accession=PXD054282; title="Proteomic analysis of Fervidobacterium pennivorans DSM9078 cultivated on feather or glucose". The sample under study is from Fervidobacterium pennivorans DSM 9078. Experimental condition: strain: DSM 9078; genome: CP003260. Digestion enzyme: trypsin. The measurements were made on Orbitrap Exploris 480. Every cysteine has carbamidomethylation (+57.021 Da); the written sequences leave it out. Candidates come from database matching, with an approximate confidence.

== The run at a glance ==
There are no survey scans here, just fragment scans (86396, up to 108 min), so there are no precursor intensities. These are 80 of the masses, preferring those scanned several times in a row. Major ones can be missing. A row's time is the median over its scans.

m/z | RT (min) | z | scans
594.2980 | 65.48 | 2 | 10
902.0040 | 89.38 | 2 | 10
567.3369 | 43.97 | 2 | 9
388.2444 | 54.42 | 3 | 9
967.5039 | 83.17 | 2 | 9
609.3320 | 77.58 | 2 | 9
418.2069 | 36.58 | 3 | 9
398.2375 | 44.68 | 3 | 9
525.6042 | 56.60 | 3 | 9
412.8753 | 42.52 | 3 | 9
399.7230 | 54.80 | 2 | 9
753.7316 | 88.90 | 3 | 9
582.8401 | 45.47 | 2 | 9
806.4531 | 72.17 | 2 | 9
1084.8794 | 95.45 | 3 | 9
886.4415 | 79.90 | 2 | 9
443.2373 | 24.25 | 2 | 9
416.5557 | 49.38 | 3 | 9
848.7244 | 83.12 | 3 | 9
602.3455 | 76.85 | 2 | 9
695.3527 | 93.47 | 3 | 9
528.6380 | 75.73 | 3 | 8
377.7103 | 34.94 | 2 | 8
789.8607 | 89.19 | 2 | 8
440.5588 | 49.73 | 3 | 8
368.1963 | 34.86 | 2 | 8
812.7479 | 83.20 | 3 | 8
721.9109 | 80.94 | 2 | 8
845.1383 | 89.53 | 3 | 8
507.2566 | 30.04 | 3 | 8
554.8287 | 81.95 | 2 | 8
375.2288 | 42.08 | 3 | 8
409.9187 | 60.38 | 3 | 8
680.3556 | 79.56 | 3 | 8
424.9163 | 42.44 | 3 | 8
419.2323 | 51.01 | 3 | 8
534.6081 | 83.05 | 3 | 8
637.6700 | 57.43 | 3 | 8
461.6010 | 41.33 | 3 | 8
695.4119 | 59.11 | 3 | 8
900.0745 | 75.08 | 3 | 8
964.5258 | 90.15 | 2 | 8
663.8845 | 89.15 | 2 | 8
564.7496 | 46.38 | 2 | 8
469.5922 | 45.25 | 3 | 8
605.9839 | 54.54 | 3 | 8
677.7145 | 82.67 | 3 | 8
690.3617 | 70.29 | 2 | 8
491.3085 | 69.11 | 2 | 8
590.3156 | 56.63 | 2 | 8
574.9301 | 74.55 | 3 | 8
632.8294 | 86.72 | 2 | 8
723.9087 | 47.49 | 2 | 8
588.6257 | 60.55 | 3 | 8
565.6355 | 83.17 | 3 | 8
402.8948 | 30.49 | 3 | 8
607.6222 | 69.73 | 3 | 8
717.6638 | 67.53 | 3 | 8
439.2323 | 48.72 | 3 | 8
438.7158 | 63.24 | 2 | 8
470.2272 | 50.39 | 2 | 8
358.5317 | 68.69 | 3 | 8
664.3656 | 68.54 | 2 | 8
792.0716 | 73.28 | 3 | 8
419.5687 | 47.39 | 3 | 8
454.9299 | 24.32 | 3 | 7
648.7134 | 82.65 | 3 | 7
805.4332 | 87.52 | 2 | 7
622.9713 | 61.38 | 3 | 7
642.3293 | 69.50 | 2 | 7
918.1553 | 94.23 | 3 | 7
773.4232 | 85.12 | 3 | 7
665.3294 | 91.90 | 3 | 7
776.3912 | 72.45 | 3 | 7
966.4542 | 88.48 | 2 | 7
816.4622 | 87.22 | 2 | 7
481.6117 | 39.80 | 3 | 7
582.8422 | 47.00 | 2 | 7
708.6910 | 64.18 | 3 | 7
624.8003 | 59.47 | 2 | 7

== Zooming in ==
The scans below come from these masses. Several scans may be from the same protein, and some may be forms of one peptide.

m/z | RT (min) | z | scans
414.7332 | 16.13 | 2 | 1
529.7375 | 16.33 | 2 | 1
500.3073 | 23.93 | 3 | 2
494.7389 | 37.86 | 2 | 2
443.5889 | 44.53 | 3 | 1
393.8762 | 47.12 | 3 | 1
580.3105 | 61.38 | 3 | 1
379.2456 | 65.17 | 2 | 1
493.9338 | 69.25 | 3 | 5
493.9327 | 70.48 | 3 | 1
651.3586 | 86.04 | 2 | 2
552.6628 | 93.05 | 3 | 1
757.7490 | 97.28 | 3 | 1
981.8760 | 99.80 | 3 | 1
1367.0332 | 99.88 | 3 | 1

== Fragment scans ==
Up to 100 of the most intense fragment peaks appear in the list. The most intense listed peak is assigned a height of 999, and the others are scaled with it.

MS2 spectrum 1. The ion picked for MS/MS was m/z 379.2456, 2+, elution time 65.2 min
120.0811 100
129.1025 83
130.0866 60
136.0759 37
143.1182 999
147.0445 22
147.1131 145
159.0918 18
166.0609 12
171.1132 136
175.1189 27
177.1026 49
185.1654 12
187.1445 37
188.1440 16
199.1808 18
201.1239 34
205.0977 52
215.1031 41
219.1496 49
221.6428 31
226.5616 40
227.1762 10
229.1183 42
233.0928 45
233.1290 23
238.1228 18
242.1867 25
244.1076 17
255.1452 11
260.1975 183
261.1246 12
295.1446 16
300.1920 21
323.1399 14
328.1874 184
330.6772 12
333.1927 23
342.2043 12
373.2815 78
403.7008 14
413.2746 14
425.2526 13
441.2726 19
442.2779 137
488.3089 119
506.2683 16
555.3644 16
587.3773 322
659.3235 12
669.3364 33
Proposed peptide: GIVDILK, highly likely
Peak identities:
- y1-H2O, 129.1025
- y1-NH3, 130.0866
- a2, 143.1182
- y1, 147.1131
- b2, 171.1132
- internal IL-CO, 199.1808
- internal DI-CO, 201.1239
- internal VD, 215.1031
- internal IL, 227.1762
- internal DI, 229.1183
- a3, 242.1867
- y2, 260.1975
- internal IVD, 328.1874
- internal DIL, 342.2043
- y3, 373.2815
- internal IVDI, 441.2726
- y4, 488.3089
- y5, 587.3773

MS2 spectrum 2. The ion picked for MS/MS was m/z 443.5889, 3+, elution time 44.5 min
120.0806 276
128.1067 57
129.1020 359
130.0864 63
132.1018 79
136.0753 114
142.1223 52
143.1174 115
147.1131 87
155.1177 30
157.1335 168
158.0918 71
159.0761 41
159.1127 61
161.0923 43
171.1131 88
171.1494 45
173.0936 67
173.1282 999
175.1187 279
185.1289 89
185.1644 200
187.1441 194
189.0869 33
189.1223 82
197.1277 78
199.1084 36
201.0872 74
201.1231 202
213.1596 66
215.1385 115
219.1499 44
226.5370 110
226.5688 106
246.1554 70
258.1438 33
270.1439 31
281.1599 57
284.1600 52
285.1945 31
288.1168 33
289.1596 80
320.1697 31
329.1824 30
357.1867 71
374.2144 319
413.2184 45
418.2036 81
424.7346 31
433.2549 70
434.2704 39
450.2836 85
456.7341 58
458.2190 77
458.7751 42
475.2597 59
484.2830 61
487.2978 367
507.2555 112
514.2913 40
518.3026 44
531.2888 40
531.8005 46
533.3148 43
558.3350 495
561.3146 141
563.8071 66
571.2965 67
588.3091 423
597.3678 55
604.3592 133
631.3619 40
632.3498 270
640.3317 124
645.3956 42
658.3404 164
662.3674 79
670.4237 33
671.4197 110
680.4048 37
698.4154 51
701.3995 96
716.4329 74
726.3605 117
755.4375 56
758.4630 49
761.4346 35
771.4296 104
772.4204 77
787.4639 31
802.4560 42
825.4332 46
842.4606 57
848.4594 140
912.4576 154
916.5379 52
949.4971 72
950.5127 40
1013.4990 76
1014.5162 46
Proposed peptide: KAEELSLALQAR, almost certain
Peak identities:
- y1-NH3, 158.0918
- y1, 175.1187
- y2, 246.1554
- b3, 329.1824
- y3-NH3, 357.1867
- y3, 374.2144
- b8-NH3++, 413.2184
- b4, 458.2190
- y4, 487.2978
- y5, 558.3350
- b6-H2O, 640.3317
- b6, 658.3404
- y6, 671.4197
- b7, 771.4296
- b8-NH3, 825.4332
- b8, 842.4606

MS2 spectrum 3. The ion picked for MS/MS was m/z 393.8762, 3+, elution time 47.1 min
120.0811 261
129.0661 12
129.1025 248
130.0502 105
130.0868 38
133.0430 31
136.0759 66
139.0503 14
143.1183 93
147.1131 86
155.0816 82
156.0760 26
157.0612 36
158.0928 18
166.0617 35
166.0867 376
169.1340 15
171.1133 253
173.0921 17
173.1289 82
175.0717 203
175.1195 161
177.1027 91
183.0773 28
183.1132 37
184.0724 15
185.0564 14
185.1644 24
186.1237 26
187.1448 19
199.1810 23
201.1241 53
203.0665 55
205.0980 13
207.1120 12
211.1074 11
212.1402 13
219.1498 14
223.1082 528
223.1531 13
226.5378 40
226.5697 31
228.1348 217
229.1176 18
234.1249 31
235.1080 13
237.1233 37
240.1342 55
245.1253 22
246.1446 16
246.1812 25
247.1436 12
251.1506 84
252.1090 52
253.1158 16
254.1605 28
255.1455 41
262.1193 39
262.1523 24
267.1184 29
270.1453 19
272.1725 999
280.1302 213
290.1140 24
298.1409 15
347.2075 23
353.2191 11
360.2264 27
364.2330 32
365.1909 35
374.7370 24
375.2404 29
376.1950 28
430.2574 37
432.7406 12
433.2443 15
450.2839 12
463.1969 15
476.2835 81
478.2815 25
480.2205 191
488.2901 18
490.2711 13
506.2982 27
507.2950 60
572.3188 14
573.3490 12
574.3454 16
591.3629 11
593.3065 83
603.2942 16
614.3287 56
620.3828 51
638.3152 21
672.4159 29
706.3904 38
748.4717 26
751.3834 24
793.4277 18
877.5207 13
Proposed peptide: DSLIHNLDPR, highly likely
Peak identities:
- y1-NH3, 158.0928
- a2, 175.0717
- y1, 175.1195
- b2-H2O, 185.0564
- b2, 203.0665
- y2-H2O, 254.1605
- y2-NH3, 255.1455
- y2, 272.1725
- b3-H2O, 298.1409
- internal LIH, 364.2330
- y6++, 376.1950
- y7++, 432.7406
- internal LIHN, 478.2815
- internal HNLD, 480.2205
- y5, 614.3287
- y6, 751.3834
- b7, 793.4277

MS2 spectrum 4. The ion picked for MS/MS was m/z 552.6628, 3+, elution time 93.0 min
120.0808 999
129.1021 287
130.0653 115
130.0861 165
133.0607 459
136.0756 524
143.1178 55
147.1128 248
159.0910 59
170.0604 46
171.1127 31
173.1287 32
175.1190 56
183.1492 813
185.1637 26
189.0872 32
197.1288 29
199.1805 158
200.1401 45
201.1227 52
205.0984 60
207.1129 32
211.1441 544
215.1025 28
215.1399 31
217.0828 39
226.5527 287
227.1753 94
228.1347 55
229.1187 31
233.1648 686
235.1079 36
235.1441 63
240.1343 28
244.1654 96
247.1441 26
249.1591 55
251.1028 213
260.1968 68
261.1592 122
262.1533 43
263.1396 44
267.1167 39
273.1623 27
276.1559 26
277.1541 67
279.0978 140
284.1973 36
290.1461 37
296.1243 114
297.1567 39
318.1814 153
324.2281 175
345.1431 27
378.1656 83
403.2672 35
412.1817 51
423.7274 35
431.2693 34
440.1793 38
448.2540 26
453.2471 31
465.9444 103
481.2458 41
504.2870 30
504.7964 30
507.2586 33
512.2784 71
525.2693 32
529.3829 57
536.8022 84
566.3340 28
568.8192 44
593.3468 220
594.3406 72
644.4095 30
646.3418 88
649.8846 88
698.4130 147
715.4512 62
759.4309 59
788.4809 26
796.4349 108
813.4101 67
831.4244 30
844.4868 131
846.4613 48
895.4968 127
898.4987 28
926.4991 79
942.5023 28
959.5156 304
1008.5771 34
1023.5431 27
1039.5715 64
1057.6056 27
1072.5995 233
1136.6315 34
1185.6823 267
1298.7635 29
Proposed peptide: FIPILLDEADRIIK, almost certain
Peak identities:
- immonium F, 120.0808
- y1-H2O, 129.1021
- y1-NH3, 130.0861
- y1, 147.1128
- a2, 233.1648
- y2, 260.1968
- b2, 261.1592
- internal IPI, 324.2281
- y12+++, 465.9444
- y4, 529.3829
- y9++, 536.8022
- y10++, 593.3468
- y5, 644.4095
- y11++, 649.8846
- y12++, 698.4130
- y6, 715.4512
- y7, 844.4868
- y8, 959.5156
- y9, 1072.5995
- y10, 1185.6823
- y11, 1298.7635

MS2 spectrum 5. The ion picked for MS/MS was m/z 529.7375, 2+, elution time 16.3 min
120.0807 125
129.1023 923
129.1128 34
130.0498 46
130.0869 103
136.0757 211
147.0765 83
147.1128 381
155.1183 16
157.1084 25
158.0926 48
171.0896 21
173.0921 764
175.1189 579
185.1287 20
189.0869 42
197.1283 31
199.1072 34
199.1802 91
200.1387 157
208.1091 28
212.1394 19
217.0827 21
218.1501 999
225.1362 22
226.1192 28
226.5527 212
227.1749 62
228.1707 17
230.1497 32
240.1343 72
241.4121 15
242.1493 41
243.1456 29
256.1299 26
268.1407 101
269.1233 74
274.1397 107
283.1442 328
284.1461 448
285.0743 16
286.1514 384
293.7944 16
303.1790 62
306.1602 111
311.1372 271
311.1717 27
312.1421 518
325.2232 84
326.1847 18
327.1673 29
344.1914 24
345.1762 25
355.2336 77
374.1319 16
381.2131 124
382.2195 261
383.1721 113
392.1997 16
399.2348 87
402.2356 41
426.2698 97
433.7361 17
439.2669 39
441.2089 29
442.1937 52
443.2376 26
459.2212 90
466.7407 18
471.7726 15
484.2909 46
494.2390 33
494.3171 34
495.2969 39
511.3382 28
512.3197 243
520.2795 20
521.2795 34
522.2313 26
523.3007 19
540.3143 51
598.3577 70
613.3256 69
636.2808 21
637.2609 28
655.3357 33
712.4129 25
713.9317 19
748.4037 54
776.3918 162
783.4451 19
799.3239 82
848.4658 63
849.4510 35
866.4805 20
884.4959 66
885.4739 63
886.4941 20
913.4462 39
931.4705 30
Proposed peptide: no peptide assigned

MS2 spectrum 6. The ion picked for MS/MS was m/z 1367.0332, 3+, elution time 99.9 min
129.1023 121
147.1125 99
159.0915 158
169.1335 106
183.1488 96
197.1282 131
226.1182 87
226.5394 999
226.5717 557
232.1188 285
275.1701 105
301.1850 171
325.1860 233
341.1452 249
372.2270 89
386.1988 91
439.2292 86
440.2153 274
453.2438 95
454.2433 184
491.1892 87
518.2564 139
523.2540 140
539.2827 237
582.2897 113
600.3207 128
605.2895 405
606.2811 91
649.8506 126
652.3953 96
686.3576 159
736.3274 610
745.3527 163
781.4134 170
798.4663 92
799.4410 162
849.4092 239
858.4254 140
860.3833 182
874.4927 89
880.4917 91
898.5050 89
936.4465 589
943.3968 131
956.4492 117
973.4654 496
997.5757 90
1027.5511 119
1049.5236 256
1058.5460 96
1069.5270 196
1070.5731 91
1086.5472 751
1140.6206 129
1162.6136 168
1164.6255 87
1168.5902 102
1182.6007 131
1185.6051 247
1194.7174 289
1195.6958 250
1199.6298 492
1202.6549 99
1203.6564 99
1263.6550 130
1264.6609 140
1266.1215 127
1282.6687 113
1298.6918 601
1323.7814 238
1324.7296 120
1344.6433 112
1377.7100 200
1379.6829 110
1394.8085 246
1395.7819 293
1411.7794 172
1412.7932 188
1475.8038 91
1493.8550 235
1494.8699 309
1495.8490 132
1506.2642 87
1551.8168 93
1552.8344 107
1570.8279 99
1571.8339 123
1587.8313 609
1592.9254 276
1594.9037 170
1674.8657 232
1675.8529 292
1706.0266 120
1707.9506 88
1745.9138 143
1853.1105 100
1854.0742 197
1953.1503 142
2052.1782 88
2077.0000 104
Proposed peptide: IPNLQEYDLIVIGTPVWAGNCASPINTLLSIMSNEQK, almost certain
Peak identities:
- y1-H2O, 129.1023
- y1, 147.1125
- immonium W, 159.0915
- internal PV-CO, 169.1335
- a2, 183.1488
- internal PV, 197.1282
- y2, 275.1701
- b3, 325.1860
- y3-H2O, 386.1988
- internal PNLQ, 453.2438
- internal PVWA, 454.2433
- y4, 518.2564
- internal PNLQE, 582.2897
- y5, 605.2895
- y6, 736.3274
- internal PNLQEY, 745.3527
- y7, 849.4092
- b7, 858.4254
- y8, 936.4465
- b8-NH3, 956.4492
- b8, 973.4654
- y9, 1049.5236
- a9, 1058.5460
- b9-NH3, 1069.5270
- b9, 1086.5472
- y10, 1162.6136
- b10-NH3, 1182.6007
- b10, 1199.6298
- y11, 1263.6550
- y11 13C, 1264.6609
- b11, 1298.6918
- y25++, 1344.6433
- y12, 1377.7100
- b12, 1411.7794
- b12 13C, 1412.7932
- b14-H2O, 1551.8168
- b14-NH3, 1552.8344
- y14-NH3, 1570.8279
- y14-NH3 13C, 1571.8339
- y14, 1587.8313
- y15, 1674.8657
- y16, 1745.9138
- y19, 2077.0000

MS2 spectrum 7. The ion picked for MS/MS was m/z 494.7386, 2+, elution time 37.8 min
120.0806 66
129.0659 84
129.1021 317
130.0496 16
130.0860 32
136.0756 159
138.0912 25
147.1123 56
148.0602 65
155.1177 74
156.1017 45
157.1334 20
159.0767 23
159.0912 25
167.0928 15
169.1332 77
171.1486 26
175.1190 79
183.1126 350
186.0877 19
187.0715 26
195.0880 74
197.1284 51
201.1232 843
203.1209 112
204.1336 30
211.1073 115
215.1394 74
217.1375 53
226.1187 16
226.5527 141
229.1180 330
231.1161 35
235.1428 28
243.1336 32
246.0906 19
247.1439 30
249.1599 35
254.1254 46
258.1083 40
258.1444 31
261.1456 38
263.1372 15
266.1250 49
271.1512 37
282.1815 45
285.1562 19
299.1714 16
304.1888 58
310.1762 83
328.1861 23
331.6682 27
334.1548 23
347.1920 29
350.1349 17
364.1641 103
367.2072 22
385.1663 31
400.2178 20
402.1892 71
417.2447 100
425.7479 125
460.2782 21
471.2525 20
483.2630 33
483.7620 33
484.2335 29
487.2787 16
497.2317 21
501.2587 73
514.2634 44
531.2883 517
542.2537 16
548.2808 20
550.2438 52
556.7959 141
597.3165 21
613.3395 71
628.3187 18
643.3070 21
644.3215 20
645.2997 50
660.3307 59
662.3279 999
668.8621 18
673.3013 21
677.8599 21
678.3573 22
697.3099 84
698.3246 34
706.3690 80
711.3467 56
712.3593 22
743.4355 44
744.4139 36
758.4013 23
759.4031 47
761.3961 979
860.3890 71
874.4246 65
Proposed peptide: KYFWCGK, highly likely
Peak identities:
- immonium F, 120.0806
- y1-H2O, 129.1021
- y1-NH3, 130.0860
- immonium Y, 136.0756
- y1, 147.1123
- immonium W, 159.0912
- y2, 204.1336
- y3, 364.1641
- y4, 550.2438
- y5, 697.3099

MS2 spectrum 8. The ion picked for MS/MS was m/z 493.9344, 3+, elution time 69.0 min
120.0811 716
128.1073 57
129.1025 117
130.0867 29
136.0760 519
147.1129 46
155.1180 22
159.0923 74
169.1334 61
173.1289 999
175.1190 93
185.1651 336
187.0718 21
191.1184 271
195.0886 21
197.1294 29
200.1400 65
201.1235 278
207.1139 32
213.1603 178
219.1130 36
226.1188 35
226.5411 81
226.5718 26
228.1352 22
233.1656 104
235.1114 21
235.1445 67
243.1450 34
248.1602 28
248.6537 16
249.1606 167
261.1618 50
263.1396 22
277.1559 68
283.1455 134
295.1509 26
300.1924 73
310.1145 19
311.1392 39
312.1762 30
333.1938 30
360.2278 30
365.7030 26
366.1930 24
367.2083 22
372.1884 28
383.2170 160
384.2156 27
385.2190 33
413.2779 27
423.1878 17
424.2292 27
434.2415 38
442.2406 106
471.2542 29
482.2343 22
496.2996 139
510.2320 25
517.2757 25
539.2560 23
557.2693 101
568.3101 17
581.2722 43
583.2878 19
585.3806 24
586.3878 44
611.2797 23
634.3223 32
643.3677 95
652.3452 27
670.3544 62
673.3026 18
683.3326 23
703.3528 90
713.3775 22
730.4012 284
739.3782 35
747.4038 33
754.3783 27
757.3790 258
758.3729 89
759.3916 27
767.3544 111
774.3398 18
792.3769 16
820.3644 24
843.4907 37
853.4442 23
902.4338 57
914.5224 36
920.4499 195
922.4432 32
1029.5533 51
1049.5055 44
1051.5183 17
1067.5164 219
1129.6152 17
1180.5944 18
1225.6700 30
Proposed peptide: SIVIFYSLDGHTK, almost certain
Peak identities:
- immonium F, 120.0811
- y1-H2O, 129.1025
- y1-NH3, 130.0867
- immonium Y, 136.0760
- y1, 147.1129
- a2, 173.1289
- internal IV-CO, 185.1651
- internal GH, 195.0886
- b2, 201.1235
- internal IV, 213.1603
- internal IF-CO, 233.1656
- y2, 248.1602
- internal IF, 261.1618
- internal FY-CO, 283.1455
- b3, 300.1924
- internal DGH, 310.1145
- internal FY, 311.1392
- internal VIF, 360.2278
- y3-H2O, 367.2083
- y3, 385.2190
- b4, 413.2779
- y4-H2O, 424.2292
- y4, 442.2406
- y5-H2O, 539.2560
- y5, 557.2693
- y6-H2O, 652.3452
- y6, 670.3544
- y7-H2O, 739.3782
- y7, 757.3790
- y8-H2O, 902.4338
- y8, 920.4499
- y9-H2O, 1049.5055
- y9, 1067.5164
- y10, 1180.5944

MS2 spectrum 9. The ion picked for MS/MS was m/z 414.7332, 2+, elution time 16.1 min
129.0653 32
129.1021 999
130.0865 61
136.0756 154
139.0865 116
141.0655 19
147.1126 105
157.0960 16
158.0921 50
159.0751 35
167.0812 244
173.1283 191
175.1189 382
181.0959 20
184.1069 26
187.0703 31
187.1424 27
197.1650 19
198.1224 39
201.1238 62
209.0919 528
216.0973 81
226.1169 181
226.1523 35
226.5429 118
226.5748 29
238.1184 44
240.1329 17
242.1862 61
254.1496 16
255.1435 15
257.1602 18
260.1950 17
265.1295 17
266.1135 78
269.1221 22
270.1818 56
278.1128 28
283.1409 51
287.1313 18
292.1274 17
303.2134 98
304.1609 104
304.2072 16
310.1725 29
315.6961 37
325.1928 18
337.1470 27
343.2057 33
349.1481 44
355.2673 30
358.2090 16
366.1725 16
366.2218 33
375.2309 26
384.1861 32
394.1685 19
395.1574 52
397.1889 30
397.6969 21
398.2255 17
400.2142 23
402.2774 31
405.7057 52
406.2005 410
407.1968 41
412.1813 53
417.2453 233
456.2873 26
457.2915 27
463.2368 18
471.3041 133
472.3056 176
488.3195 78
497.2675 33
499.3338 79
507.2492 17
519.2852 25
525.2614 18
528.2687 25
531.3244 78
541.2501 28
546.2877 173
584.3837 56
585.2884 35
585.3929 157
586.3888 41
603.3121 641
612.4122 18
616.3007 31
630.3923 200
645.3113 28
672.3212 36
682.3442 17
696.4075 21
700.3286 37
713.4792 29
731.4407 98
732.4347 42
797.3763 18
Proposed peptide: unassigned

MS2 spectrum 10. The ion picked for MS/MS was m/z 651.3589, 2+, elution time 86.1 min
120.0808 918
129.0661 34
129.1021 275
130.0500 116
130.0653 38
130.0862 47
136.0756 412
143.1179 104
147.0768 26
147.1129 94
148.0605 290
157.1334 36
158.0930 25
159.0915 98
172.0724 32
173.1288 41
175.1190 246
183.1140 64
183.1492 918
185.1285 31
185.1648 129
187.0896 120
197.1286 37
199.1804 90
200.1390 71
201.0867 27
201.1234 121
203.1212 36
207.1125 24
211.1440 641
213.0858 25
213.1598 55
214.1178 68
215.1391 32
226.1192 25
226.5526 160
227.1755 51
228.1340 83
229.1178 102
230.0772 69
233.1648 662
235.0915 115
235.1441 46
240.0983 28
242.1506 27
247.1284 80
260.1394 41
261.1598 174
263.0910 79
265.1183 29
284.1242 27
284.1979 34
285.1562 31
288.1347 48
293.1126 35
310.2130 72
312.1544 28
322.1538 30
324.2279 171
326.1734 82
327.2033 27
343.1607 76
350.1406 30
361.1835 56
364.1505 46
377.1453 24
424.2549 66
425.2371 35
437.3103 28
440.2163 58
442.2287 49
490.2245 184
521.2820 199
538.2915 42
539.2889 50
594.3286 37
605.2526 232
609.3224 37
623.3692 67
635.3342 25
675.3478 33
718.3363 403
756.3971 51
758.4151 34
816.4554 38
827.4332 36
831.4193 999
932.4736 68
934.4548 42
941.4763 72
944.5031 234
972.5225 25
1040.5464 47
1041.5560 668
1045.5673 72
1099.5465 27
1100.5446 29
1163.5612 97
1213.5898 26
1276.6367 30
Against scan 4, this peptide measures about 354.26 Da lighter. Recurring here: that scan's b2. Shifted by that mass: scan 4's y4 to 175.1190 (y1 here), y6 to 361.1835 (y3 here), y7 to 490.2245 (y4 here), y8 to 605.2526 (y5 here), y9 to 718.3363 (y6 here).
Proposed peptide: FIPILLDEADR, almost certain
Peak identities:
- immonium F, 120.0808
- y1-NH3, 158.0930
- y1, 175.1190
- internal IP-CO, 183.1492
- internal IL-CO, 199.1804
- internal EA, 201.0867
- internal LD-CO, 201.1234
- internal IP, 211.1440
- internal IL, 227.1755
- internal LD, 229.1178
- a2, 233.1648
- b2, 261.1598
- internal IPI, 324.2279
- y3, 361.1835
- internal IPIL, 437.3103
- y4, 490.2245
- y9++, 521.2820
- y5, 605.2526
- y6, 718.3363
- y7, 831.4193
- y8, 944.5031
- y9, 1041.5560

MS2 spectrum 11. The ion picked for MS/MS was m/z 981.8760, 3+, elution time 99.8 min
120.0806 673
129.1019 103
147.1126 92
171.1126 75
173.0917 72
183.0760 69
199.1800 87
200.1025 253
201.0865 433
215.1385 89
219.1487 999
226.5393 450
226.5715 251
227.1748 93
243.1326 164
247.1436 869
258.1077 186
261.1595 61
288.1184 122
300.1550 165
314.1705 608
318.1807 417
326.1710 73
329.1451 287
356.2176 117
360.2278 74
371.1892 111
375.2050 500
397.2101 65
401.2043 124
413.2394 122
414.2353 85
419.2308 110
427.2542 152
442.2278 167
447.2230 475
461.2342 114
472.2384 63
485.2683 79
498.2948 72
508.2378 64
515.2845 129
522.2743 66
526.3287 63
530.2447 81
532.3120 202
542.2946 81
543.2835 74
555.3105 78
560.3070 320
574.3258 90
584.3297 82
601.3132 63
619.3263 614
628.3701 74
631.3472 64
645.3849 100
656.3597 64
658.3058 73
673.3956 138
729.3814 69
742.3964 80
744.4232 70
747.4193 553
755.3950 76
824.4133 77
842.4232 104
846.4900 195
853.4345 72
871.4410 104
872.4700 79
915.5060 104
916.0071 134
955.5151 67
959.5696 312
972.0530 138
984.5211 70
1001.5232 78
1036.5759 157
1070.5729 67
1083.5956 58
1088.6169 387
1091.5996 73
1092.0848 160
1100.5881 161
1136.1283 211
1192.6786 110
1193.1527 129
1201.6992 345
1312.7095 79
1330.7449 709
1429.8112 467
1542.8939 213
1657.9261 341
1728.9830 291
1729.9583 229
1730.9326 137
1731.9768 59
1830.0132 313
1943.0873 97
Proposed peptide: FVAELLAQELTADLVELELVKPFPMK, almost certain
Peak identities:
- immonium F, 120.0806
- y1-H2O, 129.1019
- y1, 147.1126
- internal VA, 171.1126
- internal TA, 173.0917
- internal AE-H2O, 183.0760
- internal LL-CO, 199.1800
- internal AQ, 200.1025
- internal AE, 201.0865
- internal LT, 215.1385
- a2, 219.1487
- internal LL, 227.1748
- internal EL, 243.1326
- b2, 247.1436
- internal QE, 258.1077
- internal TAD, 288.1184
- internal VAE, 300.1550
- internal AEL, 314.1705
- b3, 318.1807
- internal AQE, 329.1451
- internal ELL, 356.2176
- internal QEL, 371.1892
- y3, 375.2050
- internal LTAD, 401.2043
- internal VAEL, 413.2394
- a4, 419.2308
- internal AELL, 427.2542
- internal LAQE, 442.2278
- b4, 447.2230
- internal QELT, 472.2384
- y4, 522.2743
- a5, 532.3120
- b5-H2O, 542.2946
- b5, 560.3070
- y5, 619.3263
- b6, 673.3956
- b7, 744.4232
- y6, 747.4193
- y7, 846.4900
- y16++, 915.5060
- y16++ 13C, 916.0071
- y8, 959.5696
- y17++, 972.0530
- b9, 1001.5232
- y18++, 1036.5759
- y9, 1088.6169
- y19-H2O++, 1091.5996
- y19-NH3++, 1092.0848
- y10, 1201.6992
- y11, 1330.7449
- y12, 1429.8112
- y13, 1542.8939
- y14, 1657.9261
- y16, 1830.0132
- y17, 1943.0873

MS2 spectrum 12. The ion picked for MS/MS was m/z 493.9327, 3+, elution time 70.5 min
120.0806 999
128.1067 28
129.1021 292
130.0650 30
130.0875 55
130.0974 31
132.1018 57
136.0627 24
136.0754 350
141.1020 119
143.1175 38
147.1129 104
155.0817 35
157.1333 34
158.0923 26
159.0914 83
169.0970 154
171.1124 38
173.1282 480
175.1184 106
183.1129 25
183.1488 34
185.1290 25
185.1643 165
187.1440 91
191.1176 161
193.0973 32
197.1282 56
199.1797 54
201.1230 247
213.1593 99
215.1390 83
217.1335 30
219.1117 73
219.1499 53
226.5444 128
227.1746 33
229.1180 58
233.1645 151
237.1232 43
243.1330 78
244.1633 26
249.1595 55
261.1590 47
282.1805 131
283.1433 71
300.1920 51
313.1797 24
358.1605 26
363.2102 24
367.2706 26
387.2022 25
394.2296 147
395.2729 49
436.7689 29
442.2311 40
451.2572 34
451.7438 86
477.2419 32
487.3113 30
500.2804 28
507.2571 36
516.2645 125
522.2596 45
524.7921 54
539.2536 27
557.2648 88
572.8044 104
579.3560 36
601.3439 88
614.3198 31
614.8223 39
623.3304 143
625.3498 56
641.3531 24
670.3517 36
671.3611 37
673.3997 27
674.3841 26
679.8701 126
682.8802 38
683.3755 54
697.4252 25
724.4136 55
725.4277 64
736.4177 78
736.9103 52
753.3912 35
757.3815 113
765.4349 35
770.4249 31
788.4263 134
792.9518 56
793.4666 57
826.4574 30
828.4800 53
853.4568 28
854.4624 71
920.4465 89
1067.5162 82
The same precursor as scan 8. Recurring here: that scan's b2, b3, y1, y5, y6, y7, y8 and y9.
Proposed peptide: SIVIFYSLDGHTK, almost certain
Peak identities:
- immonium F, 120.0806
- y1-H2O, 129.1021
- y1-NH3, 130.0875
- immonium Y, 136.0754
- y1, 147.1129
- a2, 173.1282
- b2-H2O, 183.1129
- b2, 201.1230
- b3-H2O, 282.1805
- b3, 300.1920
- y5-H2O, 539.2536
- y5, 557.2648
- y6, 670.3517
- y7, 757.3815
- y8, 920.4465
- y9, 1067.5162

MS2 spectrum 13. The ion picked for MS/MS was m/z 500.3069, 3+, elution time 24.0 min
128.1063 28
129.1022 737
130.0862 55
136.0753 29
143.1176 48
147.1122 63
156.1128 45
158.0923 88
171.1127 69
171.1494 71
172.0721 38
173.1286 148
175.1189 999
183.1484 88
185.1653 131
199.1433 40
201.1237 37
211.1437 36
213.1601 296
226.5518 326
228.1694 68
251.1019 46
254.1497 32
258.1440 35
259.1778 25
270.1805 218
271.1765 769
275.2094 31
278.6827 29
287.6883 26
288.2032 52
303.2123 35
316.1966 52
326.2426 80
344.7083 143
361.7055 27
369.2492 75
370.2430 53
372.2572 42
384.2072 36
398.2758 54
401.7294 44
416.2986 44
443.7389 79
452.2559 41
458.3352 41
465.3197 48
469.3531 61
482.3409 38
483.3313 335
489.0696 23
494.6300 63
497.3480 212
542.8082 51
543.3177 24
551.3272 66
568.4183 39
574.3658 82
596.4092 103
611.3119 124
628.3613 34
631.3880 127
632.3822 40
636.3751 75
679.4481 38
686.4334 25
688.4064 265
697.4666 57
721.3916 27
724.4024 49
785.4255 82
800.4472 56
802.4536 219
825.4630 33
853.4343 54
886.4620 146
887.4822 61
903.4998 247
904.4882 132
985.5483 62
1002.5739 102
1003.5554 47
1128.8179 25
Proposed peptide: KVGIVVTNGGGTIKR, almost certain
Peak identities:
- internal GI-CO, 143.1176
- y1-NH3, 158.0923
- internal GI, 171.1127
- internal VV-CO, 171.1494
- internal NG, 172.0721
- internal VT-CO, 173.1286
- y1, 175.1189
- internal IV-CO, 185.1653
- internal VV, 199.1433
- internal VT, 201.1237
- b2-NH3, 211.1437
- internal IV, 213.1601
- b2, 228.1694
- y4++, 259.1778
- internal VGI, 270.1805
- y5-H2O++, 278.6827
- y5++, 287.6883
- y2, 303.2123
- y6++, 316.1966
- y7++, 344.7083
- internal VGIV, 369.2492
- b4, 398.2758
- y8++, 401.7294
- y3, 416.2986
- y9-NH3++, 443.7389
- y9++, 452.2559
- a5, 469.3531
- p-NH3+++, 494.6300
- b5, 497.3480
- y11-NH3++, 542.8082
- y11++, 551.3272
- a6, 568.4183
- y5, 574.3658
- b6, 596.4092
- y6, 631.3880
- y13++, 636.3751
- b7-H2O, 679.4481
- y7, 688.4064
- b7, 697.4666
- y8-NH3, 785.4255
- y8, 802.4536
- y9-NH3, 886.4620
- y9, 903.4998
- y10-NH3, 985.5483
- y10, 1002.5739

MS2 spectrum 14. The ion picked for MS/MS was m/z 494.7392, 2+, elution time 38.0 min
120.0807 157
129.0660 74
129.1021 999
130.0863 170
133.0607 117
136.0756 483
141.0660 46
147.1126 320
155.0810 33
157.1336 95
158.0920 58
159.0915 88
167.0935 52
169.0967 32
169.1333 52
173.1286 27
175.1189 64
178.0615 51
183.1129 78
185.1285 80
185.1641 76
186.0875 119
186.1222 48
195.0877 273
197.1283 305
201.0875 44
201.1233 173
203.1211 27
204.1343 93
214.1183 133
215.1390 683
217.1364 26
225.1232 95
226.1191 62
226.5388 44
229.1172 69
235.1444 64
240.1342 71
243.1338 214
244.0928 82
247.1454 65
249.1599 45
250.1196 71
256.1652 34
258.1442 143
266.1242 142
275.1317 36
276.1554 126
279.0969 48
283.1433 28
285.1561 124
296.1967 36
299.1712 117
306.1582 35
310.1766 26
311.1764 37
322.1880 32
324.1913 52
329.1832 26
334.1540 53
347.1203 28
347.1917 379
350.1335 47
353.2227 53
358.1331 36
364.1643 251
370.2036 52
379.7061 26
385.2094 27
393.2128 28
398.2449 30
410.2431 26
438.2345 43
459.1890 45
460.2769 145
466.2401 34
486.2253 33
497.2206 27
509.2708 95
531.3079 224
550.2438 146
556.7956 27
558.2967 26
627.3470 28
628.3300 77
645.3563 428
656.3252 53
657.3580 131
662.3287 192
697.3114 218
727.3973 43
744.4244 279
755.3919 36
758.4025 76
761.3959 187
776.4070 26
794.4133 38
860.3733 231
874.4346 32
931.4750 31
Same precursor as scan 7 and at about the same time. Recurring here: that scan's y1, y2, y3, y4 and y5.
Proposed peptide: KYFWCGK, almost certain
Peak identities:
- immonium F, 120.0807
- y1-H2O, 129.1021
- y1-NH3, 130.0863
- immonium Y, 136.0756
- y1, 147.1126
- immonium W, 159.0915
- y2-H2O, 186.1222
- y2, 204.1343
- y3, 364.1643
- p-NH3++, 486.2253
- y4, 550.2438
- y5, 697.3114
- y6, 860.3733

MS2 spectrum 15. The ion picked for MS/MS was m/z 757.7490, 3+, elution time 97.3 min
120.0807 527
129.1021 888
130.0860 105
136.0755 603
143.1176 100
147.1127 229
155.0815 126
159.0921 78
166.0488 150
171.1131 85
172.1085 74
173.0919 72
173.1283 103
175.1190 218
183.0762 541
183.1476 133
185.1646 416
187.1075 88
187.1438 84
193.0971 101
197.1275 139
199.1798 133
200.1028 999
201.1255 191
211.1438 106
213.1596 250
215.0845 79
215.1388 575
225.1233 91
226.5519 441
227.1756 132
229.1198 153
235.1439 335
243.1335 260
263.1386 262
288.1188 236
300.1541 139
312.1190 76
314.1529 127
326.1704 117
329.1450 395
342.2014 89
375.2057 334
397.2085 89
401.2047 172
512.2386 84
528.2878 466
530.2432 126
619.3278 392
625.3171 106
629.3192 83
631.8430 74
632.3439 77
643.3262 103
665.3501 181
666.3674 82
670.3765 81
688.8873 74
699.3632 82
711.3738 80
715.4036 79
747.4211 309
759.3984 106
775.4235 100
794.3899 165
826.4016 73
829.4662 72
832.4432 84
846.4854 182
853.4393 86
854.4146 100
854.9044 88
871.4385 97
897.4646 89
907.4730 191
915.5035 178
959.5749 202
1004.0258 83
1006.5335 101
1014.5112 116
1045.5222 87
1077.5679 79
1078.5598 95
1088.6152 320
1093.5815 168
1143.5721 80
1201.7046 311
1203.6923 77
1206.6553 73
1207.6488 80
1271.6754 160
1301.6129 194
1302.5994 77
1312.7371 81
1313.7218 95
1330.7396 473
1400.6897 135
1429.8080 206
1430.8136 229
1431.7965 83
Against scan 11, this peptide measures about 672.38 Da lighter. Recurring here: that scan's y6, y7, y8, y9, y10, y11, y12 and y16++. Shifted by that mass: that scan's b9 to 329.1450 (b3 here).
Proposed peptide: AQELTADLVELELVKPFPMK, almost certain
Peak identities:
- immonium F, 120.0807
- y1-H2O, 129.1021
- y1-NH3, 130.0860
- y1, 147.1127
- a2, 172.1085
- b2-NH3, 183.0762
- b2, 200.1028
- internal TAD, 288.1188
- internal ADL, 300.1541
- b3-NH3, 312.1190
- b3, 329.1450
- internal LVE, 342.2014
- y3, 375.2057
- internal LTAD, 401.2047
- y5, 619.3278
- y12++, 715.4036
- y6, 747.4211
- y14++, 829.4662
- y7, 846.4854
- y16++, 915.5035
- y8, 959.5749
- y9, 1088.6152
- y10, 1201.7046
- y11-H2O, 1312.7371
- y11-NH3, 1313.7218
- y11, 1330.7396
- y12, 1429.8080
- y12 13C, 1430.8136

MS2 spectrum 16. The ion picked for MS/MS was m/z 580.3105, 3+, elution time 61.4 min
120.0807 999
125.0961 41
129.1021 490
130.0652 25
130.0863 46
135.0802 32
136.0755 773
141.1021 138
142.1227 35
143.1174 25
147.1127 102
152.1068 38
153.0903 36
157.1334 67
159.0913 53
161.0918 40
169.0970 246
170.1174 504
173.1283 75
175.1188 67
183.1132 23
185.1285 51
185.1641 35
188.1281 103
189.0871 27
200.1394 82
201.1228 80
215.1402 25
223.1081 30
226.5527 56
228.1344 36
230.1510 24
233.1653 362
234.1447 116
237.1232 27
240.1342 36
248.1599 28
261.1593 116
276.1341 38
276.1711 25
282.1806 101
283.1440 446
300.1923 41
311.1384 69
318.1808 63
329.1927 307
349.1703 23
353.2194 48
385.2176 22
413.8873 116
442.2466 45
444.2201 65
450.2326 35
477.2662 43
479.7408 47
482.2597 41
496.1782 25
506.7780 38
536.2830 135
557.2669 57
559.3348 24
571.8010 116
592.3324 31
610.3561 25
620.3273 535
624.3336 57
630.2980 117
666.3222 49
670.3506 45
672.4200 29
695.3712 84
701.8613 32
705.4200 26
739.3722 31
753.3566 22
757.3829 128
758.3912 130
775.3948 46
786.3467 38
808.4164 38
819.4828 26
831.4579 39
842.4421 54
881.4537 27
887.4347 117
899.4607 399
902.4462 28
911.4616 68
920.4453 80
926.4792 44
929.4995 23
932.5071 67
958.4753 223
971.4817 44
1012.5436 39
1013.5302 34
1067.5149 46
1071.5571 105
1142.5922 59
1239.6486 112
Compared with scan 8, this peptide measures about 259.13 Da heavier. Shared peaks include that scan's y1, y2, y3, y5, y6, y7, y8 and y9.
Proposed peptide: MKSIVIFYSLDGHTK, almost certain
Peak identities:
- immonium F, 120.0807
- y1-H2O, 129.1021
- y1-NH3, 130.0863
- immonium Y, 136.0755
- y1, 147.1127
- y2-H2O, 230.1510
- y2, 248.1599
- internal SIV-H2O, 282.1806
- internal SIV, 300.1923
- y3, 385.2176
- y5, 557.2669
- y6, 670.3506
- y7-H2O, 739.3722
- y7, 757.3829
- b7, 819.4828
- y8, 920.4453
- y9, 1067.5149

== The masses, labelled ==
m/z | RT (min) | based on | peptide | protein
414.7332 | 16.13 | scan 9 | unassigned | -
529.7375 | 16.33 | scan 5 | unassigned | -
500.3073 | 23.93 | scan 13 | KVGIVVTNGGGTIKR | NADPH-dependent FMN reductase (H9UB58)
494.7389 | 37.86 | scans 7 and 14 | KYFWCGK | NADPH-dependent FMN reductase (H9UB58)
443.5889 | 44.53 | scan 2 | KAEELSLALQAR | ABC-type cobalt transport system, permease component CbiQ (H9UAB4)
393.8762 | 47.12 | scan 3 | DSLIHNLDPR | ABC-type cobalt transport system, permease component CbiQ (H9UAB4)
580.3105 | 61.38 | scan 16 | MKSIVIFYSLDGHTK | NADPH-dependent FMN reductase (H9UB58)
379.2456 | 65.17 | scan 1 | GIVDILK | ABC-type cobalt transport system, permease component CbiQ (H9UAB4)
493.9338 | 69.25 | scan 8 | SIVIFYSLDGHTK | NADPH-dependent FMN reductase (H9UB58)
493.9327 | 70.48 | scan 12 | SIVIFYSLDGHTK | NADPH-dependent FMN reductase (H9UB58)
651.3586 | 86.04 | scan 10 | FIPILLDEADR | ABC-type cobalt transport system, permease component CbiQ (H9UAB4)
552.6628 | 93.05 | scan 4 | FIPILLDEADRIIK | ABC-type cobalt transport system, permease component CbiQ (H9UAB4)
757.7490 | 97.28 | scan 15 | AQELTADLVELELVKPFPMK | NADPH-dependent FMN reductase (H9UB58)
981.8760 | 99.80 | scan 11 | FVAELLAQELTADLVELELVKPFPMK | NADPH-dependent FMN reductase (H9UB58)
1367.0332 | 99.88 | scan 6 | IPNLQEYDLIVIGTPVWAGNCASPINTLLSIMSNEQK | NADPH-dependent FMN reductase (H9UB58)

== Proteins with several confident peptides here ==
- Scans 1, 2, 3, 4 and 10: 5 peptides of ABC-type cobalt transport system, permease component CbiQ (Ferpe_0316, H9UAB4). These scans cover residues 12-21, 120-126, 148-161 and 196-207 of its 246 residues.
- Scans 6, 7, 8, 11, 12, 13, 14, 15 and 16: 7 peptides of NADPH-dependent FMN reductase (Ferpe_0622, H9UB58). These scans cover residues 1-41, 45-51, 65-101 and 106-120 of its 163 residues.